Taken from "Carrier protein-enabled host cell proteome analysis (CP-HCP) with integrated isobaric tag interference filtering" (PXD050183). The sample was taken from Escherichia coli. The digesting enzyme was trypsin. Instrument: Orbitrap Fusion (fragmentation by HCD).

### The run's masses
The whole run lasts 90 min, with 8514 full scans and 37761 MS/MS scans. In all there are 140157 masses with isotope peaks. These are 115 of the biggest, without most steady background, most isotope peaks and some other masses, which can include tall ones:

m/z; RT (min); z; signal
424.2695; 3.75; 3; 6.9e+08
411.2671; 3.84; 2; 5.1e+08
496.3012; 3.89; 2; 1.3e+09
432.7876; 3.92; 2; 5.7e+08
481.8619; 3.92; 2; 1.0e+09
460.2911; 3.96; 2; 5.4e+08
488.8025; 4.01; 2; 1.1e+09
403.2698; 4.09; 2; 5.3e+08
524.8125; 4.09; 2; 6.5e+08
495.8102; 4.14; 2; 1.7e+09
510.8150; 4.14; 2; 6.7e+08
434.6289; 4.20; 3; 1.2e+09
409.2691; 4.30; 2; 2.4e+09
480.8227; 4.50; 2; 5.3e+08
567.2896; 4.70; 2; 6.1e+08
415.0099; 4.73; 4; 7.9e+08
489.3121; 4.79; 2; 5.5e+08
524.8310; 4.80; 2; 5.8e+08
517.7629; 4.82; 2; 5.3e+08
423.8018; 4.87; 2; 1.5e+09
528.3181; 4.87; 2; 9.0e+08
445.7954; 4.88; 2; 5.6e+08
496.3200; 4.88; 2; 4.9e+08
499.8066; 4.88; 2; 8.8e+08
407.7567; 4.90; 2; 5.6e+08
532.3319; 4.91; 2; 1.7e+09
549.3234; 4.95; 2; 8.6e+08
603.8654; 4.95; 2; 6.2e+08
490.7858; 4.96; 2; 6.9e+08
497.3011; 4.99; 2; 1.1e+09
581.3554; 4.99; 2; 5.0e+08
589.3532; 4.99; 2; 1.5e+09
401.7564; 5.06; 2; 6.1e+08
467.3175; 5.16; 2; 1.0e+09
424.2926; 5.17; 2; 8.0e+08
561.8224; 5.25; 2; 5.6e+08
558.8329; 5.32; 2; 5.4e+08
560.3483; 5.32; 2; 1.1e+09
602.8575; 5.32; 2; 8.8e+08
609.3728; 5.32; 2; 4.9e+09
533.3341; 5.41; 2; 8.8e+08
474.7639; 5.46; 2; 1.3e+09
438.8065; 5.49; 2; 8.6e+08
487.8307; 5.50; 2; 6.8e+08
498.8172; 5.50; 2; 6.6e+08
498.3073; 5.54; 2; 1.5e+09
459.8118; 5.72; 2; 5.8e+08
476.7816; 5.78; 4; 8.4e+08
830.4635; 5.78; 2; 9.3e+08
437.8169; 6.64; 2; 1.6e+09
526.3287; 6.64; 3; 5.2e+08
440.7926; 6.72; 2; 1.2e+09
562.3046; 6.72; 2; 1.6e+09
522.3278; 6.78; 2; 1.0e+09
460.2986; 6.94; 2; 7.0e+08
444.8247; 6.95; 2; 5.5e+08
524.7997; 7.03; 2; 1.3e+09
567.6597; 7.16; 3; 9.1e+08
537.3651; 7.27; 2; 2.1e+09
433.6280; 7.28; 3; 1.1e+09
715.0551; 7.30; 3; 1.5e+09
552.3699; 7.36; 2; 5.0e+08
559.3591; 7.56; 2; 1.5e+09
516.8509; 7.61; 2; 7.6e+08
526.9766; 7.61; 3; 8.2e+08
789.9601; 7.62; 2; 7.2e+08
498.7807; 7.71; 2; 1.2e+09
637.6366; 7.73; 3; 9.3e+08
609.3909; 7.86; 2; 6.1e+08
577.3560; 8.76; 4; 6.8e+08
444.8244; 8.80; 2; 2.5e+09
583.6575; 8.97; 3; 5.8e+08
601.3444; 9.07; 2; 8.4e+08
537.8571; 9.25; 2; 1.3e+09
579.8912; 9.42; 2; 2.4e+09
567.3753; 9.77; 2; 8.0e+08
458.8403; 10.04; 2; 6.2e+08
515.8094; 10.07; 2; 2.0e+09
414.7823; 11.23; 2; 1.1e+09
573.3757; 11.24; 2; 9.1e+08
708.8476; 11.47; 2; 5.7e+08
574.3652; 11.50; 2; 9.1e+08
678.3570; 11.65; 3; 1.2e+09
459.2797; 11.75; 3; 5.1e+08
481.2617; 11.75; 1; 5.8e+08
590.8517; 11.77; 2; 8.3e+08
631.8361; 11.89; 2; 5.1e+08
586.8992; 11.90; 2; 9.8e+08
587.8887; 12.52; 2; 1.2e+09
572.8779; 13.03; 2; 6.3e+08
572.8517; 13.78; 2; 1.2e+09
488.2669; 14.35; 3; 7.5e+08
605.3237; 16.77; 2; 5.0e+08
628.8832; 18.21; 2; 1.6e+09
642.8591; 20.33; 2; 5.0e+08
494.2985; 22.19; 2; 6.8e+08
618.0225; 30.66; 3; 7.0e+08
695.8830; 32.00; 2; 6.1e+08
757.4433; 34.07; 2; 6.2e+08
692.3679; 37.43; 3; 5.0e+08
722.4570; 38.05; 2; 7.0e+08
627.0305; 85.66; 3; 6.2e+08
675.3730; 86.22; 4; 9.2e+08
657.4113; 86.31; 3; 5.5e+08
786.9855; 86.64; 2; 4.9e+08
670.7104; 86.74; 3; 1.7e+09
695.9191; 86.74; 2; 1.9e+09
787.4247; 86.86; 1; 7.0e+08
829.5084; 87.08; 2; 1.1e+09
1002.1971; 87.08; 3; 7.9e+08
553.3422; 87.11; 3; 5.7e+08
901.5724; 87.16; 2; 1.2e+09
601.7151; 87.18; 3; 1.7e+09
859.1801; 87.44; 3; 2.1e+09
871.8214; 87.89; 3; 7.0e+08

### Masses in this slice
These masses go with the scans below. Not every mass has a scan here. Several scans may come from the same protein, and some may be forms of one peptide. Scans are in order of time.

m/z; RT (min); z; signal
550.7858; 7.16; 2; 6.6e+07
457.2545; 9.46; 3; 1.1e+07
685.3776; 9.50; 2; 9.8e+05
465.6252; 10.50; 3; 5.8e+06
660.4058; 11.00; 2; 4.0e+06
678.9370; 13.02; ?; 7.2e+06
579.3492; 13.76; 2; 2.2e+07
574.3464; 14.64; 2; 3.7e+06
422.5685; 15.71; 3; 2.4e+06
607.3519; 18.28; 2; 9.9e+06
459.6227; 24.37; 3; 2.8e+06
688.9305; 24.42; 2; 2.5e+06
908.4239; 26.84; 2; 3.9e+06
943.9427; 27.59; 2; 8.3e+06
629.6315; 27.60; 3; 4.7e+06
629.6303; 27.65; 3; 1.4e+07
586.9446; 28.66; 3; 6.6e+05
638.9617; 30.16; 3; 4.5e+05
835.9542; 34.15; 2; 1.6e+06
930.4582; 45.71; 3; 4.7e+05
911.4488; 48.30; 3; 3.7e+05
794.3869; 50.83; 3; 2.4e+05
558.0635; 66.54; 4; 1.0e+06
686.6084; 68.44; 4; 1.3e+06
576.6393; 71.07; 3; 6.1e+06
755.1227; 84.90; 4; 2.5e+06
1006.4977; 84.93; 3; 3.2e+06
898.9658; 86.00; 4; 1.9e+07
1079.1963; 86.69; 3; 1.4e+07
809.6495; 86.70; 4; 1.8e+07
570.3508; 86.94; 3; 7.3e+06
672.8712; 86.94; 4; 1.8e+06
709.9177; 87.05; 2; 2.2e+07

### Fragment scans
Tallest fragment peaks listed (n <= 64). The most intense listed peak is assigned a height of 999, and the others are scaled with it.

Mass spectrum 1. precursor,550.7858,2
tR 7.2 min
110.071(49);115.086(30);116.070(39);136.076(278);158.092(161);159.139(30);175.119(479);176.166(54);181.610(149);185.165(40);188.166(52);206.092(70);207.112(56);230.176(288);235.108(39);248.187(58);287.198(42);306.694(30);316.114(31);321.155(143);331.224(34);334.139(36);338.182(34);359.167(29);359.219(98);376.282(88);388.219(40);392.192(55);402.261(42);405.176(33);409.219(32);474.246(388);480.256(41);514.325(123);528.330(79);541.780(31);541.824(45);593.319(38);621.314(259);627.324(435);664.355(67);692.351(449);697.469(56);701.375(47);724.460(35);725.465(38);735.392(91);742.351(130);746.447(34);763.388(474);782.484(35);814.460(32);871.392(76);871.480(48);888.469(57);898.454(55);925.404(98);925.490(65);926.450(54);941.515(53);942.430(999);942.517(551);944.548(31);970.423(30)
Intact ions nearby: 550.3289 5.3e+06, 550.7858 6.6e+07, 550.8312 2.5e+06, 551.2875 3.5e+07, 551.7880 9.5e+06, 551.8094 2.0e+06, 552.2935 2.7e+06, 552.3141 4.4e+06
Best hit: [TMT6plex]-EDFAAYR
Confidence: 99%
Source protein: L-glyceraldehyde 3-phosphate reductase (gpr, Q46851)
Peak identities: 175.119 [y1], 338.182 [y2], 409.219 [y3], 480.256 [y4], 627.324 [y5], 742.351 [y6], 359.219 [b1], 474.246 [b2], 621.314 [b3], 692.351 [b4], 763.388 [b5], 926.450 [b6], 158.092 [y1-NH3], 321.155 [y2-NH3], 392.192 [y3-NH3], 331.224 [a1], 593.319 [a3], 664.355 [a4], 735.392 [a5], 898.454 [a6], 541.780 [parent-H2O^2+], 207.112 [int. AY-CO], 235.108 [int. AY], 334.139 [int. DFA], 405.176 [int. DFAA], 136.076 [Y immonium]

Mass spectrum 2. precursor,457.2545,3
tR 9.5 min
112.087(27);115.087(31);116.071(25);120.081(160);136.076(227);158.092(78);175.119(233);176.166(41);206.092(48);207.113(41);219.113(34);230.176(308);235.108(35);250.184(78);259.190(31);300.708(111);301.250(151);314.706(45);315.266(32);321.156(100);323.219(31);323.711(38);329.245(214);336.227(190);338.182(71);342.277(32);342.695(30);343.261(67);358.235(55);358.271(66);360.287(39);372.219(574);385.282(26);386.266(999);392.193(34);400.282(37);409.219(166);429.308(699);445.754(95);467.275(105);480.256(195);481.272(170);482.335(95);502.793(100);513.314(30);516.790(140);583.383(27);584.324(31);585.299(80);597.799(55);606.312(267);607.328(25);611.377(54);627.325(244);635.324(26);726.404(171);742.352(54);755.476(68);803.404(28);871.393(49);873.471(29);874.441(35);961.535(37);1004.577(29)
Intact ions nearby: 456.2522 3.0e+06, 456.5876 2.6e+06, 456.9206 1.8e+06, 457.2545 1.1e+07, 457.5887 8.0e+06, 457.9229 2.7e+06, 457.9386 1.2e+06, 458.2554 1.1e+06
Relative to scan 1, this peptide measures about 269.18 Da heavier. Recurring here: scan 1's y1, y2, y3, y4, y5 and y6. Shifted by that mass: scan 1's b4 to 961.535 (b6 here).
Best hit: [TMT6plex]-LREDFAAYR
Confidence: 99%
Source protein: L-glyceraldehyde 3-phosphate reductase (gpr, Q46851)
Peak identities: 175.119 [y1], 338.182 [y2], 409.219 [y3], 480.256 [y4], 627.325 [y5], 742.352 [y6], 871.393 [y7], 343.261 [b1], 250.184 [b2^2+], 314.706 [b3^2+], 372.219 [b4^2+], 445.754 [b5^2+], 961.535 [b6], 481.272 [b6^2+], 516.790 [b7^2+], 158.092 [y1-NH3], 321.156 [y2-NH3], 392.193 [y3-NH3], 482.335 [b2-NH3], 611.377 [b3-NH3], 726.404 [b4-NH3], 873.471 [b5-NH3], 315.266 [a1], 207.113 [int. AY-CO], 219.113 [int. FA], 235.108 [int. AY], 112.087 [R-NH3 immonium], 120.081 [F immonium], 136.076 [Y immonium]

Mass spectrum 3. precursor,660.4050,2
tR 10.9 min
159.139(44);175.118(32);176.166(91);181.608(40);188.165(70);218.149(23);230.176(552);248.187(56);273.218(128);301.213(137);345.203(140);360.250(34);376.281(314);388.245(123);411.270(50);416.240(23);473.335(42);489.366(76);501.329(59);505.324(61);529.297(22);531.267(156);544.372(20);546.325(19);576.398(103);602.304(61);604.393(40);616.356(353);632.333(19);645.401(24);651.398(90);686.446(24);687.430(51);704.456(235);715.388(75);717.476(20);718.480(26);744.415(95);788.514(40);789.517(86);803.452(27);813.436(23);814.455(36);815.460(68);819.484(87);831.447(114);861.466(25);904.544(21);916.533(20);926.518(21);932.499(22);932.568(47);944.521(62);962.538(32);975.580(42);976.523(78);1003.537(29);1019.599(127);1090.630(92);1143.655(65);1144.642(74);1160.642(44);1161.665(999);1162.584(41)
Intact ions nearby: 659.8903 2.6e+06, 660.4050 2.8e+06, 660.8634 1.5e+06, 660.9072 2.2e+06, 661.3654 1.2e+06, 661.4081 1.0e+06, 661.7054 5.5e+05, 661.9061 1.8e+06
Best hit: [TMT6plex]-ASLDQSLK[TMT6plex]
Confidence: 99%
Source protein: L-glyceraldehyde 3-phosphate reductase (gpr, Q46851)
Peak identities: 376.281 [y1], 489.366 [y2], 576.398 [y3], 704.456 [y4], 819.484 [y5], 932.568 [y6], 1019.599 [y7], 301.213 [b1], 388.245 [b2], 501.329 [b3], 616.356 [b4], 744.415 [b5], 831.447 [b6], 944.521 [b7], 686.446 [y4-H2O], 687.430 [y4-NH3], 813.436 [b6-H2O], 926.518 [b7-H2O], 273.218 [a1], 360.250 [a2], 473.335 [a3], 803.452 [a6], 916.533 [a7], 651.398 [parent-H2O^2+]

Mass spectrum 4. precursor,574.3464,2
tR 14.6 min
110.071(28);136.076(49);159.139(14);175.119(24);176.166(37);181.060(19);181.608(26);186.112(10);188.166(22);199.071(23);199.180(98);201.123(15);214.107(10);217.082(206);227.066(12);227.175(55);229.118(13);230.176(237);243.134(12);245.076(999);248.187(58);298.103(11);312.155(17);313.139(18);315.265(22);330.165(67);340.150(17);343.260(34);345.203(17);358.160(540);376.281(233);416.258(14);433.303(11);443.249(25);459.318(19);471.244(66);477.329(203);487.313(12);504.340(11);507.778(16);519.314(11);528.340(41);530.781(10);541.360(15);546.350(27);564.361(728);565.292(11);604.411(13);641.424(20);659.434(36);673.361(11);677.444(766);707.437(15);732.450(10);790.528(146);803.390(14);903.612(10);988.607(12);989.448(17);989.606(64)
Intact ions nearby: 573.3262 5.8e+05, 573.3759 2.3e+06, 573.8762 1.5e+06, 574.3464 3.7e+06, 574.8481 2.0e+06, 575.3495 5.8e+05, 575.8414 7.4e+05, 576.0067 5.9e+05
Best hit: DELIISTK[TMT6plex]
Confidence: 99%
Source protein: L-glyceraldehyde 3-phosphate reductase (gpr, Q46851)
Peak identities: 376.281 [y1], 477.329 [y2], 564.361 [y3], 677.444 [y4], 790.528 [y5], 903.612 [y6], 245.076 [b2], 358.160 [b3], 471.244 [b4], 459.318 [y2-H2O], 546.350 [y3-H2O], 659.434 [y4-H2O], 227.066 [b2-H2O], 340.150 [b3-H2O], 217.082 [a2], 330.165 [a3], 443.249 [a4], 199.180 [int. LI-CO], 201.123 [int. IS], 227.175 [int. LI], 243.134 [int. EL]

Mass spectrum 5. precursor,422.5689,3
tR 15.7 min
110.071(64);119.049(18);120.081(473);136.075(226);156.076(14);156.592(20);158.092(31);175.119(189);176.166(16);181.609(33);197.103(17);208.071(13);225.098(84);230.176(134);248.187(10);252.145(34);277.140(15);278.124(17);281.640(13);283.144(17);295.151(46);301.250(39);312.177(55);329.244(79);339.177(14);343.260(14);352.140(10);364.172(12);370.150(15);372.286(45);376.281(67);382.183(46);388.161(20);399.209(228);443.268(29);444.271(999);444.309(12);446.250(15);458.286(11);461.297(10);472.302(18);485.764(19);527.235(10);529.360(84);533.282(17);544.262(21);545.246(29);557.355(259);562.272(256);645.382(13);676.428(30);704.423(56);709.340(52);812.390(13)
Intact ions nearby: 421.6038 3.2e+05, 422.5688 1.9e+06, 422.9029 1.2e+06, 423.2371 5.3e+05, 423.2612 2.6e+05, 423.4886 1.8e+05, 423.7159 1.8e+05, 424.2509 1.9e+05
Best hit: [TMT6plex]-VDIFYSHR
Confidence: 99%
Source protein: L-glyceraldehyde 3-phosphate reductase (gpr, Q46851)
Peak identities: 175.119 [y1], 312.177 [y2], 156.592 [y2^2+], 399.209 [y3], 562.272 [y4], 281.640 [y4^2+], 709.340 [y5], 704.423 [b4], 158.092 [y1-NH3], 295.151 [y2-NH3], 382.183 [y3-NH3], 544.262 [y4-H2O], 545.246 [y4-NH3], 197.103 [int. SH-CO], 225.098 [int. SH], 370.150 [int. YSH-H2O], 388.161 [int. YSH], 110.071 [H immonium], 120.081 [F immonium], 136.075 [Y immonium]

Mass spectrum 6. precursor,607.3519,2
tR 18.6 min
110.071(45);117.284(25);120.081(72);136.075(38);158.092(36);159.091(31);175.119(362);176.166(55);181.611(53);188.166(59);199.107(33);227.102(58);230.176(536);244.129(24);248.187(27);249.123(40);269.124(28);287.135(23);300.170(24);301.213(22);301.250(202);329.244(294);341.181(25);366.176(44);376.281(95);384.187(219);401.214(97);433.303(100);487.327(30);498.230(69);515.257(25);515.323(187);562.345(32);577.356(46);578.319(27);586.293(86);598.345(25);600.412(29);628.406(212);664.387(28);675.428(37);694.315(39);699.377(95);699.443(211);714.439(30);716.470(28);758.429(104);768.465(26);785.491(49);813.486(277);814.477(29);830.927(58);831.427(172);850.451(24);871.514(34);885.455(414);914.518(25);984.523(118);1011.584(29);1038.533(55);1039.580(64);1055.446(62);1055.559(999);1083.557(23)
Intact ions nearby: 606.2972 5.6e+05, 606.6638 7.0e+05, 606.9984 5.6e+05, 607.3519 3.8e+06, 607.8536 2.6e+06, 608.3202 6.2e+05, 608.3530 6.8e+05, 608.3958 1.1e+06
Best hit: [TMT6plex]-VWLANPER
Confidence: 99%
Source protein: L-glyceraldehyde 3-phosphate reductase (gpr, Q46851)
Peak identities: 175.119 [y1], 401.214 [y3], 515.257 [y4], 586.293 [y5], 699.377 [y6], 885.455 [y7], 329.244 [b1], 515.323 [b2], 628.406 [b3], 699.443 [b4], 813.486 [b5], 1039.580 [b7], 158.092 [y1-NH3], 287.135 [y2-NH3], 384.187 [y3-NH3], 498.230 [y4-NH3], 249.123 [y4-H2O^2+], 341.181 [y6-H2O^2+], 301.250 [a1], 487.327 [a2], 600.412 [a3], 785.491 [a5], 1011.584 [a7], 598.345 [parent-H2O^2+], 199.107 [int. PE-CO], 227.102 [int. PE], 300.170 [int. WL], 159.091 [W immonium]

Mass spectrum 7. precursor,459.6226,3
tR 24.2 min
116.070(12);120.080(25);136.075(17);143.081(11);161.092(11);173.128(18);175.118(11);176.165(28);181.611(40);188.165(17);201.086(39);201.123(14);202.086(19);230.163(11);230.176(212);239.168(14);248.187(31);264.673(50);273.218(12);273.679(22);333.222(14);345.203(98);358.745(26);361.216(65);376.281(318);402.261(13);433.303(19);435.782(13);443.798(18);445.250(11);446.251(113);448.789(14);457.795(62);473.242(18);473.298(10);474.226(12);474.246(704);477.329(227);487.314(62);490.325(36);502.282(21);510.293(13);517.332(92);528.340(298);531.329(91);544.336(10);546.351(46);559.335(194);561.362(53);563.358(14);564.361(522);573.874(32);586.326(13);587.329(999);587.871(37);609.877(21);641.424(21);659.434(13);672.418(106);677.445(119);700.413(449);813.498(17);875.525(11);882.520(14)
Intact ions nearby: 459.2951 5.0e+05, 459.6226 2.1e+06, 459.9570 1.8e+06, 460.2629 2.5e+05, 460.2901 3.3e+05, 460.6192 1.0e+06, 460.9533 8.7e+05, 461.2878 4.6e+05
Compared with scan 4, the neutral mass is about 229.17 Da heavier. Shared peaks include that scan's y1, y2, y3 and y4. Moved by the same mass: scan 4's b2 to 474.246, b3 to 587.329, b4 to 700.413.
Best hit: [TMT6plex]-DELIISTK[TMT6plex]
Confidence: 99%
Source protein: L-glyceraldehyde 3-phosphate reductase (gpr, Q46851)
Peak identities: 376.281 [y1], 477.329 [y2], 239.168 [y2^2+], 564.361 [y3], 677.445 [y4], 345.203 [b1], 474.246 [b2], 587.329 [b3], 700.413 [b4], 813.498 [b5], 230.163 [y2-H2O^2+], 546.351 [y3-H2O], 273.679 [y3-H2O^2+], 659.434 [y4-H2O], 443.798 [y6-NH3^2+], 882.520 [b6-H2O], 446.251 [a2], 559.335 [a3], 672.418 [a4]

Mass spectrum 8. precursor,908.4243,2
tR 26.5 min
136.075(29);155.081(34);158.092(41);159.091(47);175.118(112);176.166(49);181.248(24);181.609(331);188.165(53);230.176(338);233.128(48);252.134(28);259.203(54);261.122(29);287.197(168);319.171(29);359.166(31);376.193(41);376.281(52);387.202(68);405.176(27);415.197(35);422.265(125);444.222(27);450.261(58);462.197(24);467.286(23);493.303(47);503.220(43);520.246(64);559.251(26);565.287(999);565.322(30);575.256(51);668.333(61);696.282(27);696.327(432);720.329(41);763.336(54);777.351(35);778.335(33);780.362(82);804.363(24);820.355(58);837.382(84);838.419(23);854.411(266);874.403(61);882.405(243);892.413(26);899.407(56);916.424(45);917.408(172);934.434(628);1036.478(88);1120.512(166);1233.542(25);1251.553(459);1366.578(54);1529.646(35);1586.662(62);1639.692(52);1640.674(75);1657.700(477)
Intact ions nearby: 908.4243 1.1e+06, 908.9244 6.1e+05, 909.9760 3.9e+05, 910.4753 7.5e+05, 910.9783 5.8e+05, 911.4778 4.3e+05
Best hit: [TMT6plex]-GYDMWPGPYGSGGSR
Confidence: 99%
Source protein: L-glyceraldehyde 3-phosphate reductase (gpr, Q46851)
Peak identities: 175.118 [y1], 319.171 [y3], 376.193 [y4], 520.246 [y6], 780.362 [y8], 837.382 [y9], 934.434 [y10], 1120.512 [y11], 1251.553 [y12], 1366.578 [y13], 1529.646 [y14], 565.287 [b3], 696.327 [b4], 882.405 [b5], 1036.478 [b7], 158.092 [y1-NH3], 359.166 [y4-NH3], 503.220 [y6-NH3], 763.336 [y8-NH3], 820.355 [y9-NH3], 916.424 [y10-H2O], 917.408 [y10-NH3], 1233.542 [y12-H2O], 854.411 [a5], 899.407 [parent-H2O^2+], 155.081 [int. PG], 233.128 [int. PY-CO], 252.134 [int. PGP], 261.122 [int. PY], 405.176 [int. PYGS], 415.197 [int. PGPY], 462.197 [int. PYGSG], 559.251 [int. PGPYGS], 136.075 [Y immonium], 159.091 [W immonium]

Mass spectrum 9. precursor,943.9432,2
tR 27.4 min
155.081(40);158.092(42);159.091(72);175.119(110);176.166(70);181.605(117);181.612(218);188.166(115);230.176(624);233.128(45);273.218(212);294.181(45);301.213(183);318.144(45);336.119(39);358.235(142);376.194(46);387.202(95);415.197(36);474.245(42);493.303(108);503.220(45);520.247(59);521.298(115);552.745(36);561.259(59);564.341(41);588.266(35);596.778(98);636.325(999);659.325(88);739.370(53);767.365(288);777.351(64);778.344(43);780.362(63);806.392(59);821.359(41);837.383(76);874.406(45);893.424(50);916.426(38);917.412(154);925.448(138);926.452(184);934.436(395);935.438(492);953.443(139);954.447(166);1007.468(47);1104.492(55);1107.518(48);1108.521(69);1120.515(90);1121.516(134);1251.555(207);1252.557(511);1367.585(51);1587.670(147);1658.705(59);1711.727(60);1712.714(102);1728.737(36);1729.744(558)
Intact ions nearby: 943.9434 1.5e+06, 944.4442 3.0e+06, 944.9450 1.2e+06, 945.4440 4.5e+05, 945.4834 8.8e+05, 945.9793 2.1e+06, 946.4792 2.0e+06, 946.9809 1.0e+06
Relative to scan 8, this peptide measures about 71.04 Da heavier. Shared peaks include scan 8's y1, y4, y6, y8, y9, y10, y11 and y12. Moved by the same mass: that scan's b3 to 636.325 (b4 here), b4 to 767.365 (b5 here), b5 to 953.443 (b6 here), b7 to 1107.518 (b8 here).
Best hit: [TMT6plex]-AGYDMWPGPYGSGGSR
Confidence: 99%
Source protein: L-glyceraldehyde 3-phosphate reductase (gpr, Q46851)
Peak identities: 175.119 [y1], 376.194 [y4], 520.247 [y6], 780.362 [y8], 837.383 [y9], 934.436 [y10], 1120.515 [y11], 1251.555 [y12], 521.298 [b3], 636.325 [b4], 767.365 [b5], 953.443 [b6], 1107.518 [b8], 158.092 [y1-NH3], 503.220 [y6-NH3], 916.426 [y10-H2O], 917.412 [y10-NH3], 493.303 [a3], 739.370 [a5], 925.448 [a6], 155.081 [int. PG], 318.144 [int. GPY], 336.119 [int. GYD], 415.197 [int. PGPY], 159.091 [W immonium], 954.447 [b6 isotope]

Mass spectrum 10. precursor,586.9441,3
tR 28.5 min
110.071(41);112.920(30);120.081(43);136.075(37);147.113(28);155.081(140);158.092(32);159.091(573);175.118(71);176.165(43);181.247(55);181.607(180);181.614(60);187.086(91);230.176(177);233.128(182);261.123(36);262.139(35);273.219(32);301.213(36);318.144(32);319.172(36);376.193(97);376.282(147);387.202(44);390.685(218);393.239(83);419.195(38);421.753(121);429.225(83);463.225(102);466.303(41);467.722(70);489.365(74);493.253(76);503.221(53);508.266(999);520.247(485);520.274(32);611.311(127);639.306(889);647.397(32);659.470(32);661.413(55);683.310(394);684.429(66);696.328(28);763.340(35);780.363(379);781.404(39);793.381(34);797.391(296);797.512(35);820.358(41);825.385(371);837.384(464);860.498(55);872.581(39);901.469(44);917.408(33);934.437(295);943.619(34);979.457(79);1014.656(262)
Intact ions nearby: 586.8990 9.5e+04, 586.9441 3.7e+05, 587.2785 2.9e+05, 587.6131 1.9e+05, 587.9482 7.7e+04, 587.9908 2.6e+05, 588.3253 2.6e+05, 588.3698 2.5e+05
Against scan 8, this peptide measures about 57.02 Da lighter. Recurring here: that scan's y1, y3, y4, y6, y8, y9 and y10. Shifted by that mass: scan 8's b4 to 639.306 (b3 here), b5 to 825.385 (b4 here), b7 to 979.457 (b6 here).
Best hit: [TMT6plex]-YDMWPGPYGSGGSR
Confidence: 99%
Source protein: L-glyceraldehyde 3-phosphate reductase (gpr, Q46851)
Peak identities: 175.118 [y1], 319.172 [y3], 376.193 [y4], 463.225 [y5], 520.247 [y6], 683.310 [y7], 780.363 [y8], 390.685 [y8^2+], 837.384 [y9], 419.195 [y9^2+], 934.437 [y10], 467.722 [y10^2+], 639.306 [b3], 825.385 [b4], 979.457 [b6], 158.092 [y1-NH3], 503.221 [y6-NH3], 763.340 [y8-NH3], 820.358 [y9-NH3], 917.408 [y10-NH3], 611.311 [a3], 155.081 [int. PG], 233.128 [int. PY-CO], 261.123 [int. PY], 318.144 [int. GPY], 136.075 [Y immonium], 159.091 [W immonium]

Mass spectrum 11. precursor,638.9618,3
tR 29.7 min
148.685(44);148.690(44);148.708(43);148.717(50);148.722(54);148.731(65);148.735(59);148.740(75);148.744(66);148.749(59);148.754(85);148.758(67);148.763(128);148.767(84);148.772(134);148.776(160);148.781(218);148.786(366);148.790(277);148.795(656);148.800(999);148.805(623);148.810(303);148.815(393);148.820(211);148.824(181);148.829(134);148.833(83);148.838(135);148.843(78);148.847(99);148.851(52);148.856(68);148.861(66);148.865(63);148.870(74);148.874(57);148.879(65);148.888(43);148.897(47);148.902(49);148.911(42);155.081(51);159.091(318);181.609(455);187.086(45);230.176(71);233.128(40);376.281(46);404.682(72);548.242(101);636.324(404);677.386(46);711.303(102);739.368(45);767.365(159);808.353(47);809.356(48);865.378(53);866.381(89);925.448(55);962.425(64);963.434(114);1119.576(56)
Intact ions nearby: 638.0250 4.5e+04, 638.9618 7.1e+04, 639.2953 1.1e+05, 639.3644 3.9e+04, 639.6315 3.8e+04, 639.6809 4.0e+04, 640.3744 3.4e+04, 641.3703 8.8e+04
Best hit: [TMT6plex]-AGYDMWPGPYGSGGS[Formyl]R
Confidence: 20%
Alternative assignments: [TMT6plex]-AGYDMWPGPYGS[Formyl]GGSR (confidence 20%); something unlisted (confidence 60%)
The doubt is over which residue is modified.
Source protein: L-glyceraldehyde 3-phosphate reductase (gpr, Q46851), if the peptide is right
Peak identities, assuming the first: 548.242 [y6], 711.303 [y7], 808.353 [y8], 404.682 [y8^2+], 865.378 [y9], 962.425 [y10], 636.324 [b4], 767.365 [b5], 739.368 [a5], 159.091 [W immonium], 809.356 [y8 isotope]

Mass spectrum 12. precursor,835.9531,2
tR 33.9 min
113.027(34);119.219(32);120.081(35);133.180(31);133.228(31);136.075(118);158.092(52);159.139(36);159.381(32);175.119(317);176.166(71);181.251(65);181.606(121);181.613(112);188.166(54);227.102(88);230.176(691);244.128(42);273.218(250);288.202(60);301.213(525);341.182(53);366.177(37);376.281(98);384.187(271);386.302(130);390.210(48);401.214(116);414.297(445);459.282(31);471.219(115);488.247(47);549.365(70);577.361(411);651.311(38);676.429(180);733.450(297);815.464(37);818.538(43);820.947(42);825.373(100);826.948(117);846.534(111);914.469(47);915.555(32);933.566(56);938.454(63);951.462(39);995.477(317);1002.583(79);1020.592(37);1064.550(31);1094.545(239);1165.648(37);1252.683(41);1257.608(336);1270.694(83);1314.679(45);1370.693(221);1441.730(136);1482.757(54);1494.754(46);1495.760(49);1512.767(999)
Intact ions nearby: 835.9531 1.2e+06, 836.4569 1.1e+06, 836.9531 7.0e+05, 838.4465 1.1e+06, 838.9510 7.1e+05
Best hit: [TMT6plex]-ALYVGISSYSPER
Confidence: 99%
Source protein: L-glyceraldehyde 3-phosphate reductase (gpr, Q46851)
Peak identities: 175.119 [y1], 401.214 [y3], 488.247 [y4], 651.311 [y5], 825.373 [y7], 938.454 [y8], 995.477 [y9], 1094.545 [y10], 1257.608 [y11], 1370.693 [y12], 301.213 [b1], 414.297 [b2], 577.361 [b3], 676.429 [b4], 733.450 [b5], 846.534 [b6], 933.566 [b7], 1020.592 [b8], 1270.694 [b10], 158.092 [y1-NH3], 384.187 [y3-NH3], 471.219 [y4-NH3], 915.555 [b7-H2O], 1002.583 [b8-H2O], 1165.648 [b9-H2O], 1252.683 [b10-H2O], 386.302 [a2], 549.365 [a3], 818.538 [a6], 826.948 [parent-H2O^2+], 227.102 [int. PE], 136.075 [Y immonium]

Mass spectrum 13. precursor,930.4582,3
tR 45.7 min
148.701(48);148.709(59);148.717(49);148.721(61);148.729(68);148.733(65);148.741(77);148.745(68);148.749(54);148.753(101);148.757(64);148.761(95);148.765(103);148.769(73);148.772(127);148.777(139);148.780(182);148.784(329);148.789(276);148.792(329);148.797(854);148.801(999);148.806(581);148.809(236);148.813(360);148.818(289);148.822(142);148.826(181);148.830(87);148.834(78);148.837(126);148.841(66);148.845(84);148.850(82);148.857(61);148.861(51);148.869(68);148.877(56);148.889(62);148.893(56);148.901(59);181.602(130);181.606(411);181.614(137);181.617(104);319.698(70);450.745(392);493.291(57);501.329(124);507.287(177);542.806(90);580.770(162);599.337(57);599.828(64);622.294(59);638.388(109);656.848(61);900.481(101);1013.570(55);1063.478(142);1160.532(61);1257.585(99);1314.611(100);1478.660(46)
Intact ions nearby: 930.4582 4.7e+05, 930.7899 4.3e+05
Best hit: [TMT6plex]-GITHFDLANNYGPPPGSAEENFGR
Confidence: 99%
Source protein: L-glyceraldehyde 3-phosphate reductase (gpr, Q46851)
Peak identities: 622.294 [y5], 1063.478 [y10], 1160.532 [y11], 580.770 [y11^2+], 1257.585 [y12], 1314.611 [y13], 501.329 [b3], 638.388 [b4], 319.698 [b4^2+], 900.481 [b6], 450.745 [b6^2+], 1013.570 [b7], 507.287 [b7^2+], 542.806 [b8^2+], 599.828 [b9^2+], 656.848 [b10^2+]

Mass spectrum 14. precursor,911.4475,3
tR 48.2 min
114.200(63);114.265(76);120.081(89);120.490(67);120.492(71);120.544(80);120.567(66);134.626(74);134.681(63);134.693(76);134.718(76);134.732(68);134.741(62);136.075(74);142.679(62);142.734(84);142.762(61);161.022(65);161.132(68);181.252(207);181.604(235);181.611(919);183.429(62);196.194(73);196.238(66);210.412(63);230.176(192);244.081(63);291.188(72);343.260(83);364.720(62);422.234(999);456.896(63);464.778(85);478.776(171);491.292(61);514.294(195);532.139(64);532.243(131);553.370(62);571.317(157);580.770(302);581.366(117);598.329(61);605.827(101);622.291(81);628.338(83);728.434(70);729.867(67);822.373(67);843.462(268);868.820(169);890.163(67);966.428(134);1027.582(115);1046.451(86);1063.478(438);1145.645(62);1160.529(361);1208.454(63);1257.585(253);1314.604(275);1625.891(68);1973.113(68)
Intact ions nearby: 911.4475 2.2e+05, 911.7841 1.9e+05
Compared with scan 13, this peptide measures about 57.03 Da lighter. Shared peaks include that scan's y5, y10, y11, y11^2+, y12 and y13. Moved by the same mass, divided by the ion's charge: that scan's b4 to 581.366 (b3 here), b4^2+ to 291.188 (b3^2+ here), b6 to 843.462 (b5 here), b6^2+ to 422.234 (b5^2+ here), b7^2+ to 478.776 (b6^2+ here).
Best hit: [TMT6plex]-ITHFDLANNYGPPPGSAEENFGR
Confidence: 99%
Source protein: L-glyceraldehyde 3-phosphate reductase (gpr, Q46851)
Peak identities: 622.291 [y5], 822.373 [y7], 966.428 [y9], 1063.478 [y10], 532.243 [y10^2+], 1160.529 [y11], 580.770 [y11^2+], 1257.585 [y12], 1314.604 [y13], 343.260 [b1], 581.366 [b3], 291.188 [b3^2+], 728.434 [b4], 364.720 [b4^2+], 843.462 [b5], 422.234 [b5^2+], 478.776 [b6^2+], 1027.582 [b7], 514.294 [b7^2+], 571.317 [b8^2+], 628.338 [b9^2+], 1046.451 [y10-NH3], 729.867 [b11-NH3^2+], 553.370 [a3], 120.081 [F immonium], 136.075 [Y immonium]

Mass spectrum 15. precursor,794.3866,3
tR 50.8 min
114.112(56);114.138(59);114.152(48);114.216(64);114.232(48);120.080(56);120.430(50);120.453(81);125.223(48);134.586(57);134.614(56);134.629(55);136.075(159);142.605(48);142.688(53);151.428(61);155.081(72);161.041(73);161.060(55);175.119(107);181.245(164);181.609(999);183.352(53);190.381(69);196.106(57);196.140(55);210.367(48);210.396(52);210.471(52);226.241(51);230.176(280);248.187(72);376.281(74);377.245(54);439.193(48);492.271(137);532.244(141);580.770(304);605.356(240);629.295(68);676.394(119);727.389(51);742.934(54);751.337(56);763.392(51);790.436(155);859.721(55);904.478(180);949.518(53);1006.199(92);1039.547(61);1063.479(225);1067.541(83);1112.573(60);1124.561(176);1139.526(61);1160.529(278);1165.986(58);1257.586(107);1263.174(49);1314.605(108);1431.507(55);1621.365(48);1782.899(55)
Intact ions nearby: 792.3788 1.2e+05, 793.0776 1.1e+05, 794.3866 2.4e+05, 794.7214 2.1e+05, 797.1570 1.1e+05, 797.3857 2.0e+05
Relative to scan 14, the neutral mass is about 351.18 Da lighter. Shared peaks include scan 14's y10, y10^2+, y11, y11^2+, y12 and y13. Moved by the same mass: that scan's b4 to 377.245 (b1 here), b5 to 492.271 (b2 here), b7 to 676.394 (b4 here).
Best hit: [TMT6plex]-FDLANNYGPPPGSAEENFGR
Confidence: 99%
Source protein: L-glyceraldehyde 3-phosphate reductase (gpr, Q46851)
Peak identities: 175.119 [y1], 751.337 [y6], 1063.479 [y10], 532.244 [y10^2+], 1160.529 [y11], 580.770 [y11^2+], 1257.586 [y12], 629.295 [y12^2+], 1314.605 [y13], 377.245 [b1], 492.271 [b2], 605.356 [b3], 676.394 [b4], 790.436 [b5], 904.478 [b6], 1067.541 [b7], 1124.561 [b8], 1039.547 [a7], 155.081 [int. GP], 120.080 [F immonium], 136.075 [Y immonium]

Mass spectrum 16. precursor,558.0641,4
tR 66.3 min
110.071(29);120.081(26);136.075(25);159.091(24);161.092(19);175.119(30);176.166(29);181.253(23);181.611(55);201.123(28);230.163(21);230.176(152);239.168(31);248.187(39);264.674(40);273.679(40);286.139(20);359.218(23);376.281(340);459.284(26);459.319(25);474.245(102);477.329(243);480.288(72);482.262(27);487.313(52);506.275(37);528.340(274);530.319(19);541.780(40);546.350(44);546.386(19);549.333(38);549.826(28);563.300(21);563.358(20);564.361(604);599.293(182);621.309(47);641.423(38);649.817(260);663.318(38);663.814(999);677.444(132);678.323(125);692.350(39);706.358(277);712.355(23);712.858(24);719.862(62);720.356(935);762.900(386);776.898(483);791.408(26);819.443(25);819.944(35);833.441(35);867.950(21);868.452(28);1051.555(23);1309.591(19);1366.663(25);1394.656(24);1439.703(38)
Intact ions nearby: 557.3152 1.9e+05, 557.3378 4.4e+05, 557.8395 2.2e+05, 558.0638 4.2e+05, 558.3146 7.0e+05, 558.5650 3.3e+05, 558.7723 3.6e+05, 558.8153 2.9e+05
Against scan 7, this peptide measures about 852.38 Da heavier. Shared peaks include that scan's y1, y2, y2^2+, y3 and y4. Shifted by that mass: that scan's b3 to 1439.703 (b10 here).
Best hit: [TMT6plex]-EDFAAYRDELIISTK[TMT6plex]
Confidence: 99%
Source protein: L-glyceraldehyde 3-phosphate reductase (gpr, Q46851)
Peak identities: 376.281 [y1], 477.329 [y2], 239.168 [y2^2+], 564.361 [y3], 677.444 [y4], 359.218 [b1], 474.245 [b2], 621.309 [b3], 692.350 [b4], 541.780 [b7^2+], 599.293 [b8^2+], 663.814 [b9^2+], 1439.703 [b10], 720.356 [b10^2+], 776.898 [b11^2+], 833.441 [b12^2+], 459.319 [y2-H2O], 230.163 [y2-H2O^2+], 546.350 [y3-H2O], 273.679 [y3-H2O^2+], 1309.591 [b9-NH3], 867.950 [b13-H2O^2+], 868.452 [b13-NH3^2+], 201.123 [int. IS], 120.081 [F immonium], 136.075 [Y immonium]

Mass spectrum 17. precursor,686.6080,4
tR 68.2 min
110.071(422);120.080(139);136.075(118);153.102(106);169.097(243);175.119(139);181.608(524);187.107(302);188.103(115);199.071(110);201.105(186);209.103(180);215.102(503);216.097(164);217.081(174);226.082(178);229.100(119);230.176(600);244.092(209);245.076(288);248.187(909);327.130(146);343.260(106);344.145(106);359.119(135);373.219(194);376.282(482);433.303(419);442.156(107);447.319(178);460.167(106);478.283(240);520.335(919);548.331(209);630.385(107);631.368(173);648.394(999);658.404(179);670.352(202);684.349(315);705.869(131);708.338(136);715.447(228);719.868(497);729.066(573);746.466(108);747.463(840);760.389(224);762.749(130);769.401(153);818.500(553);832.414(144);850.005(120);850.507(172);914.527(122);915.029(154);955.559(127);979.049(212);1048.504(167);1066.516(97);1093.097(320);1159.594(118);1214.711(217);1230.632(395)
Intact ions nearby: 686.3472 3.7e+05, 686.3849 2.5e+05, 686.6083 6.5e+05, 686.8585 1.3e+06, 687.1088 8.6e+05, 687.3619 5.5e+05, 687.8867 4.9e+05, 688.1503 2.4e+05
Best hit: [TMT6plex]-VDENTPMEETASALAHAVQSGK[TMT6plex]
Confidence: 90%
Source protein: L-glyceraldehyde 3-phosphate reductase (gpr, Q46851)
Peak identities: 376.282 [y1], 433.303 [y2], 520.335 [y3], 648.394 [y4], 747.463 [y5], 818.500 [y6], 955.559 [y7], 478.283 [y7^2+], 630.385 [y4-H2O], 631.368 [y4-NH3], 110.071 [H immonium]

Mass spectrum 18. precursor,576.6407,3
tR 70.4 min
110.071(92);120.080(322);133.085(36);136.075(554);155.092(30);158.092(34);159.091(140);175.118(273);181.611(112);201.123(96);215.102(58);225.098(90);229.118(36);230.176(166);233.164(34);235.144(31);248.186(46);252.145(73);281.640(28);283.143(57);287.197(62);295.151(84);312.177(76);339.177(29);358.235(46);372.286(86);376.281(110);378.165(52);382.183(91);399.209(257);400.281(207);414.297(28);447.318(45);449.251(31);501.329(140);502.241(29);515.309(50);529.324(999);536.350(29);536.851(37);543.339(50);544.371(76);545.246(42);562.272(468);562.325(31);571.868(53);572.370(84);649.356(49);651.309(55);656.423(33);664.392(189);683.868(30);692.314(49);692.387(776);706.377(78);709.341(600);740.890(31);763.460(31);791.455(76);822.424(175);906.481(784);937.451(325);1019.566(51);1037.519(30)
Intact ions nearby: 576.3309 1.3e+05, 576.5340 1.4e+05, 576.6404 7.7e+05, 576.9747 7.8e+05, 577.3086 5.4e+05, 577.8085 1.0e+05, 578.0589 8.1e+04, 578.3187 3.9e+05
Against scan 5, this peptide measures about 462.22 Da heavier. Shared peaks include scan 5's y1, y2, y3, y4, y4^2+ and y5.
Best hit: [TMT6plex]-GLEYVDIFYSHR
Confidence: 99%
Source protein: L-glyceraldehyde 3-phosphate reductase (gpr, Q46851)
Peak identities: 175.118 [y1], 312.177 [y2], 399.209 [y3], 562.272 [y4], 281.640 [y4^2+], 709.341 [y5], 822.424 [y6], 937.451 [y7], 692.387 [b4], 791.455 [b5], 906.481 [b6], 1019.566 [b7], 158.092 [y1-NH3], 295.151 [y2-NH3], 382.183 [y3-NH3], 545.246 [y4-NH3], 692.314 [y5-NH3], 201.123 [int. DI-CO], 215.102 [int. VD], 225.098 [int. SH], 229.118 [int. DI], 378.165 [int. YVD], 110.071 [H immonium], 120.080 [F immonium], 136.075 [Y immonium]

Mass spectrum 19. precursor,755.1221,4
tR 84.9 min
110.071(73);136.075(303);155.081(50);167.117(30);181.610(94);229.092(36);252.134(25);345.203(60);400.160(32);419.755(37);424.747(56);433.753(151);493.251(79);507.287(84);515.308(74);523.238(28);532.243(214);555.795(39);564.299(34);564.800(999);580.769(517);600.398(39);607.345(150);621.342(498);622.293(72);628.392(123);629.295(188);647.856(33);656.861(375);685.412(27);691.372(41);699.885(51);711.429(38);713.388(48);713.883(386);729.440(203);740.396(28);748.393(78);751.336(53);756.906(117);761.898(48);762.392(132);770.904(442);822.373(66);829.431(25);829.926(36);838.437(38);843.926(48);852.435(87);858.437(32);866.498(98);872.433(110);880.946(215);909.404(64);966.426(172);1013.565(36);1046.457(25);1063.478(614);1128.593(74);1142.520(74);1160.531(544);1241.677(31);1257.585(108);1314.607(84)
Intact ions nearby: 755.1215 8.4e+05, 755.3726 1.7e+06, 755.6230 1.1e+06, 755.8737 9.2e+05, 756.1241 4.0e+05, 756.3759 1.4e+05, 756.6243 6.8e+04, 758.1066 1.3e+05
Relative to scan 13, the neutral mass is about 228.11 Da heavier. Shared peaks include scan 13's y5, y10, y11, y11^2+, y12 and y13. Shifted by that mass, divided by the ion's charge: that scan's b3 to 729.440 (b5 here), b4 to 866.498 (b6 here), b4^2+ to 433.753 (b6^2+ here), b6 to 1128.593 (b8 here), b6^2+ to 564.800 (b8^2+ here).
Best hit: [TMT6plex]-DLGITHFDLANNYGPPPGSAEENFGR
Confidence: 99%
Source protein: L-glyceraldehyde 3-phosphate reductase (gpr, Q46851)
Peak identities: 493.251 [y4], 622.293 [y5], 751.336 [y6], 822.373 [y7], 909.404 [y8], 966.426 [y9], 1063.478 [y10], 532.243 [y10^2+], 1160.531 [y11], 580.769 [y11^2+], 1257.585 [y12], 629.295 [y12^2+], 1314.607 [y13], 345.203 [b1], 515.308 [b3], 628.392 [b4], 729.440 [b5], 866.498 [b6], 433.753 [b6^2+], 1013.565 [b7], 507.287 [b7^2+], 1128.593 [b8], 564.800 [b8^2+], 1241.677 [b9], 621.342 [b9^2+], 656.861 [b10^2+], 713.883 [b11^2+], 770.904 [b12^2+], 852.435 [b13^2+], 880.946 [b14^2+], 1046.457 [y10-NH3], 523.238 [y10-H2O^2+], 1142.520 [y11-H2O], 711.429 [b5-H2O], 424.747 [b6-H2O^2+], 555.795 [b8-H2O^2+], 647.856 [b10-H2O^2+], 761.898 [b12-H2O^2+], 762.392 [b12-NH3^2+], 843.926 [b13-NH3^2+], 872.433 [b14-NH3^2+], 600.398 [a4], 155.081 [int. GP], 229.092 [int. NN], 252.134 [int. GPP], 400.160 [int. HFD], 110.071 [H immonium], 136.075 [Y immonium]

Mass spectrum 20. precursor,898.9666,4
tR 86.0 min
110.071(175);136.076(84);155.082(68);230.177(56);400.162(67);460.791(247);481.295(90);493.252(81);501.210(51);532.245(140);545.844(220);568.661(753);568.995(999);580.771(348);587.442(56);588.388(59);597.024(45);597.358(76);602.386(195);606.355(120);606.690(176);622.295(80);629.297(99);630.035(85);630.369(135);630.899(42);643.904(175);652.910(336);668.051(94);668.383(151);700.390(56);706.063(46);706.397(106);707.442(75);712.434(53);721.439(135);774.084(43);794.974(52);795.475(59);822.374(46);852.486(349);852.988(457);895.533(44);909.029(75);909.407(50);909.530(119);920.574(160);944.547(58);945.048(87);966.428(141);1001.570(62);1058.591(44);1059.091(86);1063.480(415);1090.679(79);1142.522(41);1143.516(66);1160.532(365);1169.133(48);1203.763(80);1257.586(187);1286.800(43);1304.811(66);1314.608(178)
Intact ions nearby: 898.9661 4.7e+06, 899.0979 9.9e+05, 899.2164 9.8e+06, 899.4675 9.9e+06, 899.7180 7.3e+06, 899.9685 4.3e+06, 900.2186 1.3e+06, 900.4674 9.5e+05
Against scan 19, this peptide measures about 575.38 Da heavier. Shared peaks include that scan's y9, y10, y10^2+, y11, y11^2+, y12, y12^2+ and y13. Moved by the same mass, divided by the ion's charge: that scan's b1 to 920.574 (b4 here), b3 to 1090.679 (b6 here), b4 to 1203.763 (b7 here), b5 to 1304.811 (b8 here), b6^2+ to 721.439 (b9^2+ here).
Best hit: [TMT6plex]-K[TMT6plex]AFDLGITHFDLANNYGPPPGSAEENFGR
Confidence: 99%
Source protein: L-glyceraldehyde 3-phosphate reductase (gpr, Q46851)
Peak identities: 493.252 [y4], 622.295 [y5], 822.374 [y7], 909.407 [y8], 966.428 [y9], 1063.480 [y10], 532.245 [y10^2+], 1160.532 [y11], 580.771 [y11^2+], 1257.586 [y12], 629.297 [y12^2+], 1314.608 [y13], 587.442 [b1], 920.574 [b4], 460.791 [b4^2+], 1090.679 [b6], 545.844 [b6^2+], 1203.763 [b7], 602.386 [b7^2+], 1304.811 [b8], 652.910 [b8^2+], 721.439 [b9^2+], 481.295 [b9^3+], 794.974 [b10^2+], 852.486 [b11^2+], 568.661 [b11^3+], 909.029 [b12^2+], 606.355 [b12^3+], 944.547 [b13^2+], 630.035 [b13^3+], 1001.570 [b14^2+], 668.051 [b14^3+], 1058.591 [b15^2+], 706.063 [b15^3+], 1142.522 [y11-H2O], 1143.516 [y11-NH3], 1286.800 [b8-H2O], 643.904 [b8-H2O^2+], 712.434 [b9-H2O^2+], 155.082 [int. GP], 400.162 [int. HFD], 501.210 [int. THFD], 110.071 [H immonium], 136.076 [Y immonium], 568.995 [b11^3+ isotope], 606.690 [b12^3+ isotope], 630.369 [b13^3+ isotope], 668.383 [b14^3+ isotope], 706.397 [b15^3+ isotope], 795.475 [b10^2+ isotope], 852.988 [b11^2+ isotope], 909.530 [b12^2+ isotope], 945.048 [b13^2+ isotope], 1059.091 [b15^2+ isotope]

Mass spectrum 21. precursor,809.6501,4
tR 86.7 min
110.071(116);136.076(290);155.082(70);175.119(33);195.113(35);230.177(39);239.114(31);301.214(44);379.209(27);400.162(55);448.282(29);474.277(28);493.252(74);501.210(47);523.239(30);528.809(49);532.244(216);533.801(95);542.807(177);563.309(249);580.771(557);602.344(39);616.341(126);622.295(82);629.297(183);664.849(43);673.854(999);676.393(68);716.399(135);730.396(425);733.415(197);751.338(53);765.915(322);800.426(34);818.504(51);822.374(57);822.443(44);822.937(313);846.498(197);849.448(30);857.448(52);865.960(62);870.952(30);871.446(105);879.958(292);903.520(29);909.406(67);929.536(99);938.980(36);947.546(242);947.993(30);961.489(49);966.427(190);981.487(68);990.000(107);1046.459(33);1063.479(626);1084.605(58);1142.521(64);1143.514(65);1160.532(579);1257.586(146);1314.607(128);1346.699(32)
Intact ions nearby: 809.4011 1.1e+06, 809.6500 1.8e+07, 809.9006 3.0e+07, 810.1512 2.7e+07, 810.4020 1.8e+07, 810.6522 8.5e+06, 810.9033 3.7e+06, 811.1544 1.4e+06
Against scan 19, the neutral mass is about 218.11 Da heavier. Shared peaks include that scan's y9, y10, y10^2+, y11, y11^2+, y12, y12^2+ and y13. Moved by the same mass: that scan's b1 to 563.309 (b3 here), b3 to 733.415 (b5 here), b4 to 846.498 (b6 here), b5 to 947.546 (b7 here), b6 to 1084.605 (b8 here).
Best hit: [TMT6plex]-AFDLGITHFDLANNYGPPPGSAEENFGR
Confidence: 99%
Source protein: L-glyceraldehyde 3-phosphate reductase (gpr, Q46851)
Peak identities: 175.119 [y1], 379.209 [y3], 493.252 [y4], 622.295 [y5], 751.338 [y6], 822.374 [y7], 909.406 [y8], 966.427 [y9], 1063.479 [y10], 532.244 [y10^2+], 1160.532 [y11], 580.771 [y11^2+], 1257.586 [y12], 629.297 [y12^2+], 1314.607 [y13], 448.282 [b2], 563.309 [b3], 676.393 [b4], 733.415 [b5], 846.498 [b6], 947.546 [b7], 1084.605 [b8], 542.807 [b8^2+], 616.341 [b9^2+], 1346.699 [b10], 673.854 [b10^2+], 730.396 [b11^2+], 765.915 [b12^2+], 822.937 [b13^2+], 879.958 [b14^2+], 961.489 [b15^2+], 990.000 [b16^2+], 1046.459 [y10-NH3], 523.239 [y10-H2O^2+], 1142.521 [y11-H2O], 1143.514 [y11-NH3], 929.536 [b7-H2O], 533.801 [b8-H2O^2+], 664.849 [b10-H2O^2+], 870.952 [b14-H2O^2+], 871.446 [b14-NH3^2+], 981.487 [b16-NH3^2+], 818.504 [a6], 155.082 [int. GP], 195.113 [int. PP], 239.114 [int. TH], 400.162 [int. HFD], 501.210 [int. THFD], 110.071 [H immonium], 136.076 [Y immonium]

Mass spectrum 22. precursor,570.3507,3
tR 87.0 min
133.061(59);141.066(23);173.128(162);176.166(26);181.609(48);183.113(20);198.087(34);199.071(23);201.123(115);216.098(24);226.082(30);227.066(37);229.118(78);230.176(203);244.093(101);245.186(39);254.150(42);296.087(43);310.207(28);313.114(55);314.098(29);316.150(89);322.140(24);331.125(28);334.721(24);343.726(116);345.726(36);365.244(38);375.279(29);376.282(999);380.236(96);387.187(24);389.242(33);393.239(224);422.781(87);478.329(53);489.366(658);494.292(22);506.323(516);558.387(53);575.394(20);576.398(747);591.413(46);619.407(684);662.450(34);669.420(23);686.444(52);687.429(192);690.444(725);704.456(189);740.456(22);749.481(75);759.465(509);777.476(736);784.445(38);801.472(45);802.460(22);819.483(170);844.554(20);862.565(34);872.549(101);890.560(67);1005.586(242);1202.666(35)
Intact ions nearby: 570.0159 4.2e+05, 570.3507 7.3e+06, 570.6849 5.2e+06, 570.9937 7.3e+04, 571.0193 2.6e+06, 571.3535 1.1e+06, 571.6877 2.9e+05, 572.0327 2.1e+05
Compared with scan 3, this peptide measures about 389.23 Da heavier. Recurring here: that scan's y1, y2, y3, y4 and y5. Moved by the same mass: that scan's b1 to 690.444 (b4 here), b2 to 777.476 (b5 here), b3 to 890.560 (b6 here), b4 to 1005.586 (b7 here).
Best hit: [TMT6plex]-YLLASLDQSLK[TMT6plex]
Confidence: 99%
Source protein: L-glyceraldehyde 3-phosphate reductase (gpr, Q46851)
Peak identities: 376.282 [y1], 489.366 [y2], 245.186 [y2^2+], 576.398 [y3], 704.456 [y4], 819.483 [y5], 393.239 [b1], 506.323 [b2], 619.407 [b3], 690.444 [b4], 777.476 [b5], 890.560 [b6], 1005.586 [b7], 558.387 [y3-H2O], 686.444 [y4-H2O], 687.429 [y4-NH3], 343.726 [y4-H2O^2+], 801.472 [y5-H2O], 802.460 [y5-NH3], 759.465 [b5-H2O], 872.549 [b6-H2O], 1202.666 [b9-H2O], 365.244 [a1], 478.329 [a2], 591.413 [a3], 662.450 [a4], 749.481 [a5], 862.565 [a6], 173.128 [int. SL-CO], 183.113 [int. SL-H2O], 198.087 [int. QS-H2O], 201.123 [int. SL], 216.098 [int. QS], 229.118 [int. LD], 244.093 [int. DQ]

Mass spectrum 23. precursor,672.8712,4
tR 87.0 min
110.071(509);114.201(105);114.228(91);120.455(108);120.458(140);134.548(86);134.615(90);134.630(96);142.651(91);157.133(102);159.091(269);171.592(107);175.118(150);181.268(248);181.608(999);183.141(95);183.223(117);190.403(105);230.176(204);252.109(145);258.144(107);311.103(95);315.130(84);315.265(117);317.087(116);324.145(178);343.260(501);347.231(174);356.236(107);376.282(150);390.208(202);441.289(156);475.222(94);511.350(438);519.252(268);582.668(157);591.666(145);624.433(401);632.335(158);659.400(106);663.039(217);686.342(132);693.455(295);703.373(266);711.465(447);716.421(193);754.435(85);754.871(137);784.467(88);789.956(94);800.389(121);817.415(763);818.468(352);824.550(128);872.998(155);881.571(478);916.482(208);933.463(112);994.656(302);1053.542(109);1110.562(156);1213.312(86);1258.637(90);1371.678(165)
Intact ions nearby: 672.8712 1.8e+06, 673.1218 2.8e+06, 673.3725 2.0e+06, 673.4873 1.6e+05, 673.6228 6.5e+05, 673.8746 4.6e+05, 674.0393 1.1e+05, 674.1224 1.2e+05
Best hit: [TMT6plex]-LPALSLGLWHNFGHVNALESQR
Confidence: 99%
Source protein: L-glyceraldehyde 3-phosphate reductase (gpr, Q46851)
Peak identities: 175.118 [y1], 390.208 [y3], 519.252 [y4], 632.335 [y5], 703.373 [y6], 817.415 [y7], 916.482 [y8], 1053.542 [y9], 1110.562 [y10], 1371.678 [y12], 686.342 [y12^2+], 754.871 [y13^2+], 343.260 [b1], 511.350 [b3], 624.433 [b4], 711.465 [b5], 824.550 [b6], 881.571 [b7], 994.656 [b8], 659.400 [b10^2+], 716.421 [b11^2+], 789.956 [b12^2+], 818.468 [b13^2+], 591.666 [b14^3+], 800.389 [y7-NH3], 693.455 [b5-H2O], 315.265 [a1], 252.109 [int. HN], 258.144 [int. SLG], 324.145 [int. WH], 110.071 [H immonium], 159.091 [W immonium]

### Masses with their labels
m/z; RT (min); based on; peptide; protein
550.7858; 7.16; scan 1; [TMT6plex]-EDFAAYR; gpr
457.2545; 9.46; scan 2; [TMT6plex]-LREDFAAYR; gpr
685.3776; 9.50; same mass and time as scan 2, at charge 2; [TMT6plex]-LREDFAAYR; gpr
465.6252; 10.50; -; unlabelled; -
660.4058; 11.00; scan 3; [TMT6plex]-ASLDQSLK[TMT6plex]; gpr
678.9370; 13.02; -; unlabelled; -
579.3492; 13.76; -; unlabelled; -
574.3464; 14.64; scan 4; DELIISTK[TMT6plex]; gpr
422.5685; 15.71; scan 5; [TMT6plex]-VDIFYSHR; gpr
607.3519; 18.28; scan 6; [TMT6plex]-VWLANPER; gpr
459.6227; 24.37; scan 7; [TMT6plex]-DELIISTK[TMT6plex]; gpr
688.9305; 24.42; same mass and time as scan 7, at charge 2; [TMT6plex]-DELIISTK[TMT6plex]; gpr
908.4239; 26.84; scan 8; [TMT6plex]-GYDMWPGPYGSGGSR; gpr
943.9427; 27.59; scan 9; [TMT6plex]-AGYDMWPGPYGSGGSR; gpr
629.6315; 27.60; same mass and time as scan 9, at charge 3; [TMT6plex]-AGYDMWPGPYGSGGSR; gpr
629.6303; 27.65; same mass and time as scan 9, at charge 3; [TMT6plex]-AGYDMWPGPYGSGGSR; gpr
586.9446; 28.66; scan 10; [TMT6plex]-YDMWPGPYGSGGSR; gpr
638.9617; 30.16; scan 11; [TMT6plex]-AGYDMWPGPYGSGGS[Formyl]R (only a guess); gpr, if the peptide is right
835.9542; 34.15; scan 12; [TMT6plex]-ALYVGISSYSPER; gpr
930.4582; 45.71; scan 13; [TMT6plex]-GITHFDLANNYGPPPGSAEENFGR; gpr
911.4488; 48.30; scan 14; [TMT6plex]-ITHFDLANNYGPPPGSAEENFGR; gpr
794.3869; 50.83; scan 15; [TMT6plex]-FDLANNYGPPPGSAEENFGR; gpr
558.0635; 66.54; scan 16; [TMT6plex]-EDFAAYRDELIISTK[TMT6plex]; gpr
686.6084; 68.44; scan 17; [TMT6plex]-VDENTPMEETASALAHAVQSGK[TMT6plex]; gpr
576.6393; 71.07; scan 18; [TMT6plex]-GLEYVDIFYSHR; gpr
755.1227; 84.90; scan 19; [TMT6plex]-DLGITHFDLANNYGPPPGSAEENFGR; gpr
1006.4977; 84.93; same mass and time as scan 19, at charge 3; [TMT6plex]-DLGITHFDLANNYGPPPGSAEENFGR; gpr
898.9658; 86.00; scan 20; [TMT6plex]-K[TMT6plex]AFDLGITHFDLANNYGPPPGSAEENFGR; gpr
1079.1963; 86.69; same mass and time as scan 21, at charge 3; [TMT6plex]-AFDLGITHFDLANNYGPPPGSAEENFGR; gpr
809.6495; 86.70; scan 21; [TMT6plex]-AFDLGITHFDLANNYGPPPGSAEENFGR; gpr
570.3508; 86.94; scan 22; [TMT6plex]-YLLASLDQSLK[TMT6plex]; gpr
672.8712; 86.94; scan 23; [TMT6plex]-LPALSLGLWHNFGHVNALESQR; gpr
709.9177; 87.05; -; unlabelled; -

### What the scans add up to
- Scans 1, 2, 3, 4, 5, 6, 7, 8, 9, 10, 12, 13, 14, 15, 16, 17, 18, 19, 20, 21, 22 and 23: 21 peptides of L-glyceraldehyde 3-phosphate reductase (gpr, Q46851). These scans cover residues 2-9, 25-46, 51-79, 81-113, 115-125 and 128-174 of its 346 residues. Scan 11 may belong here too.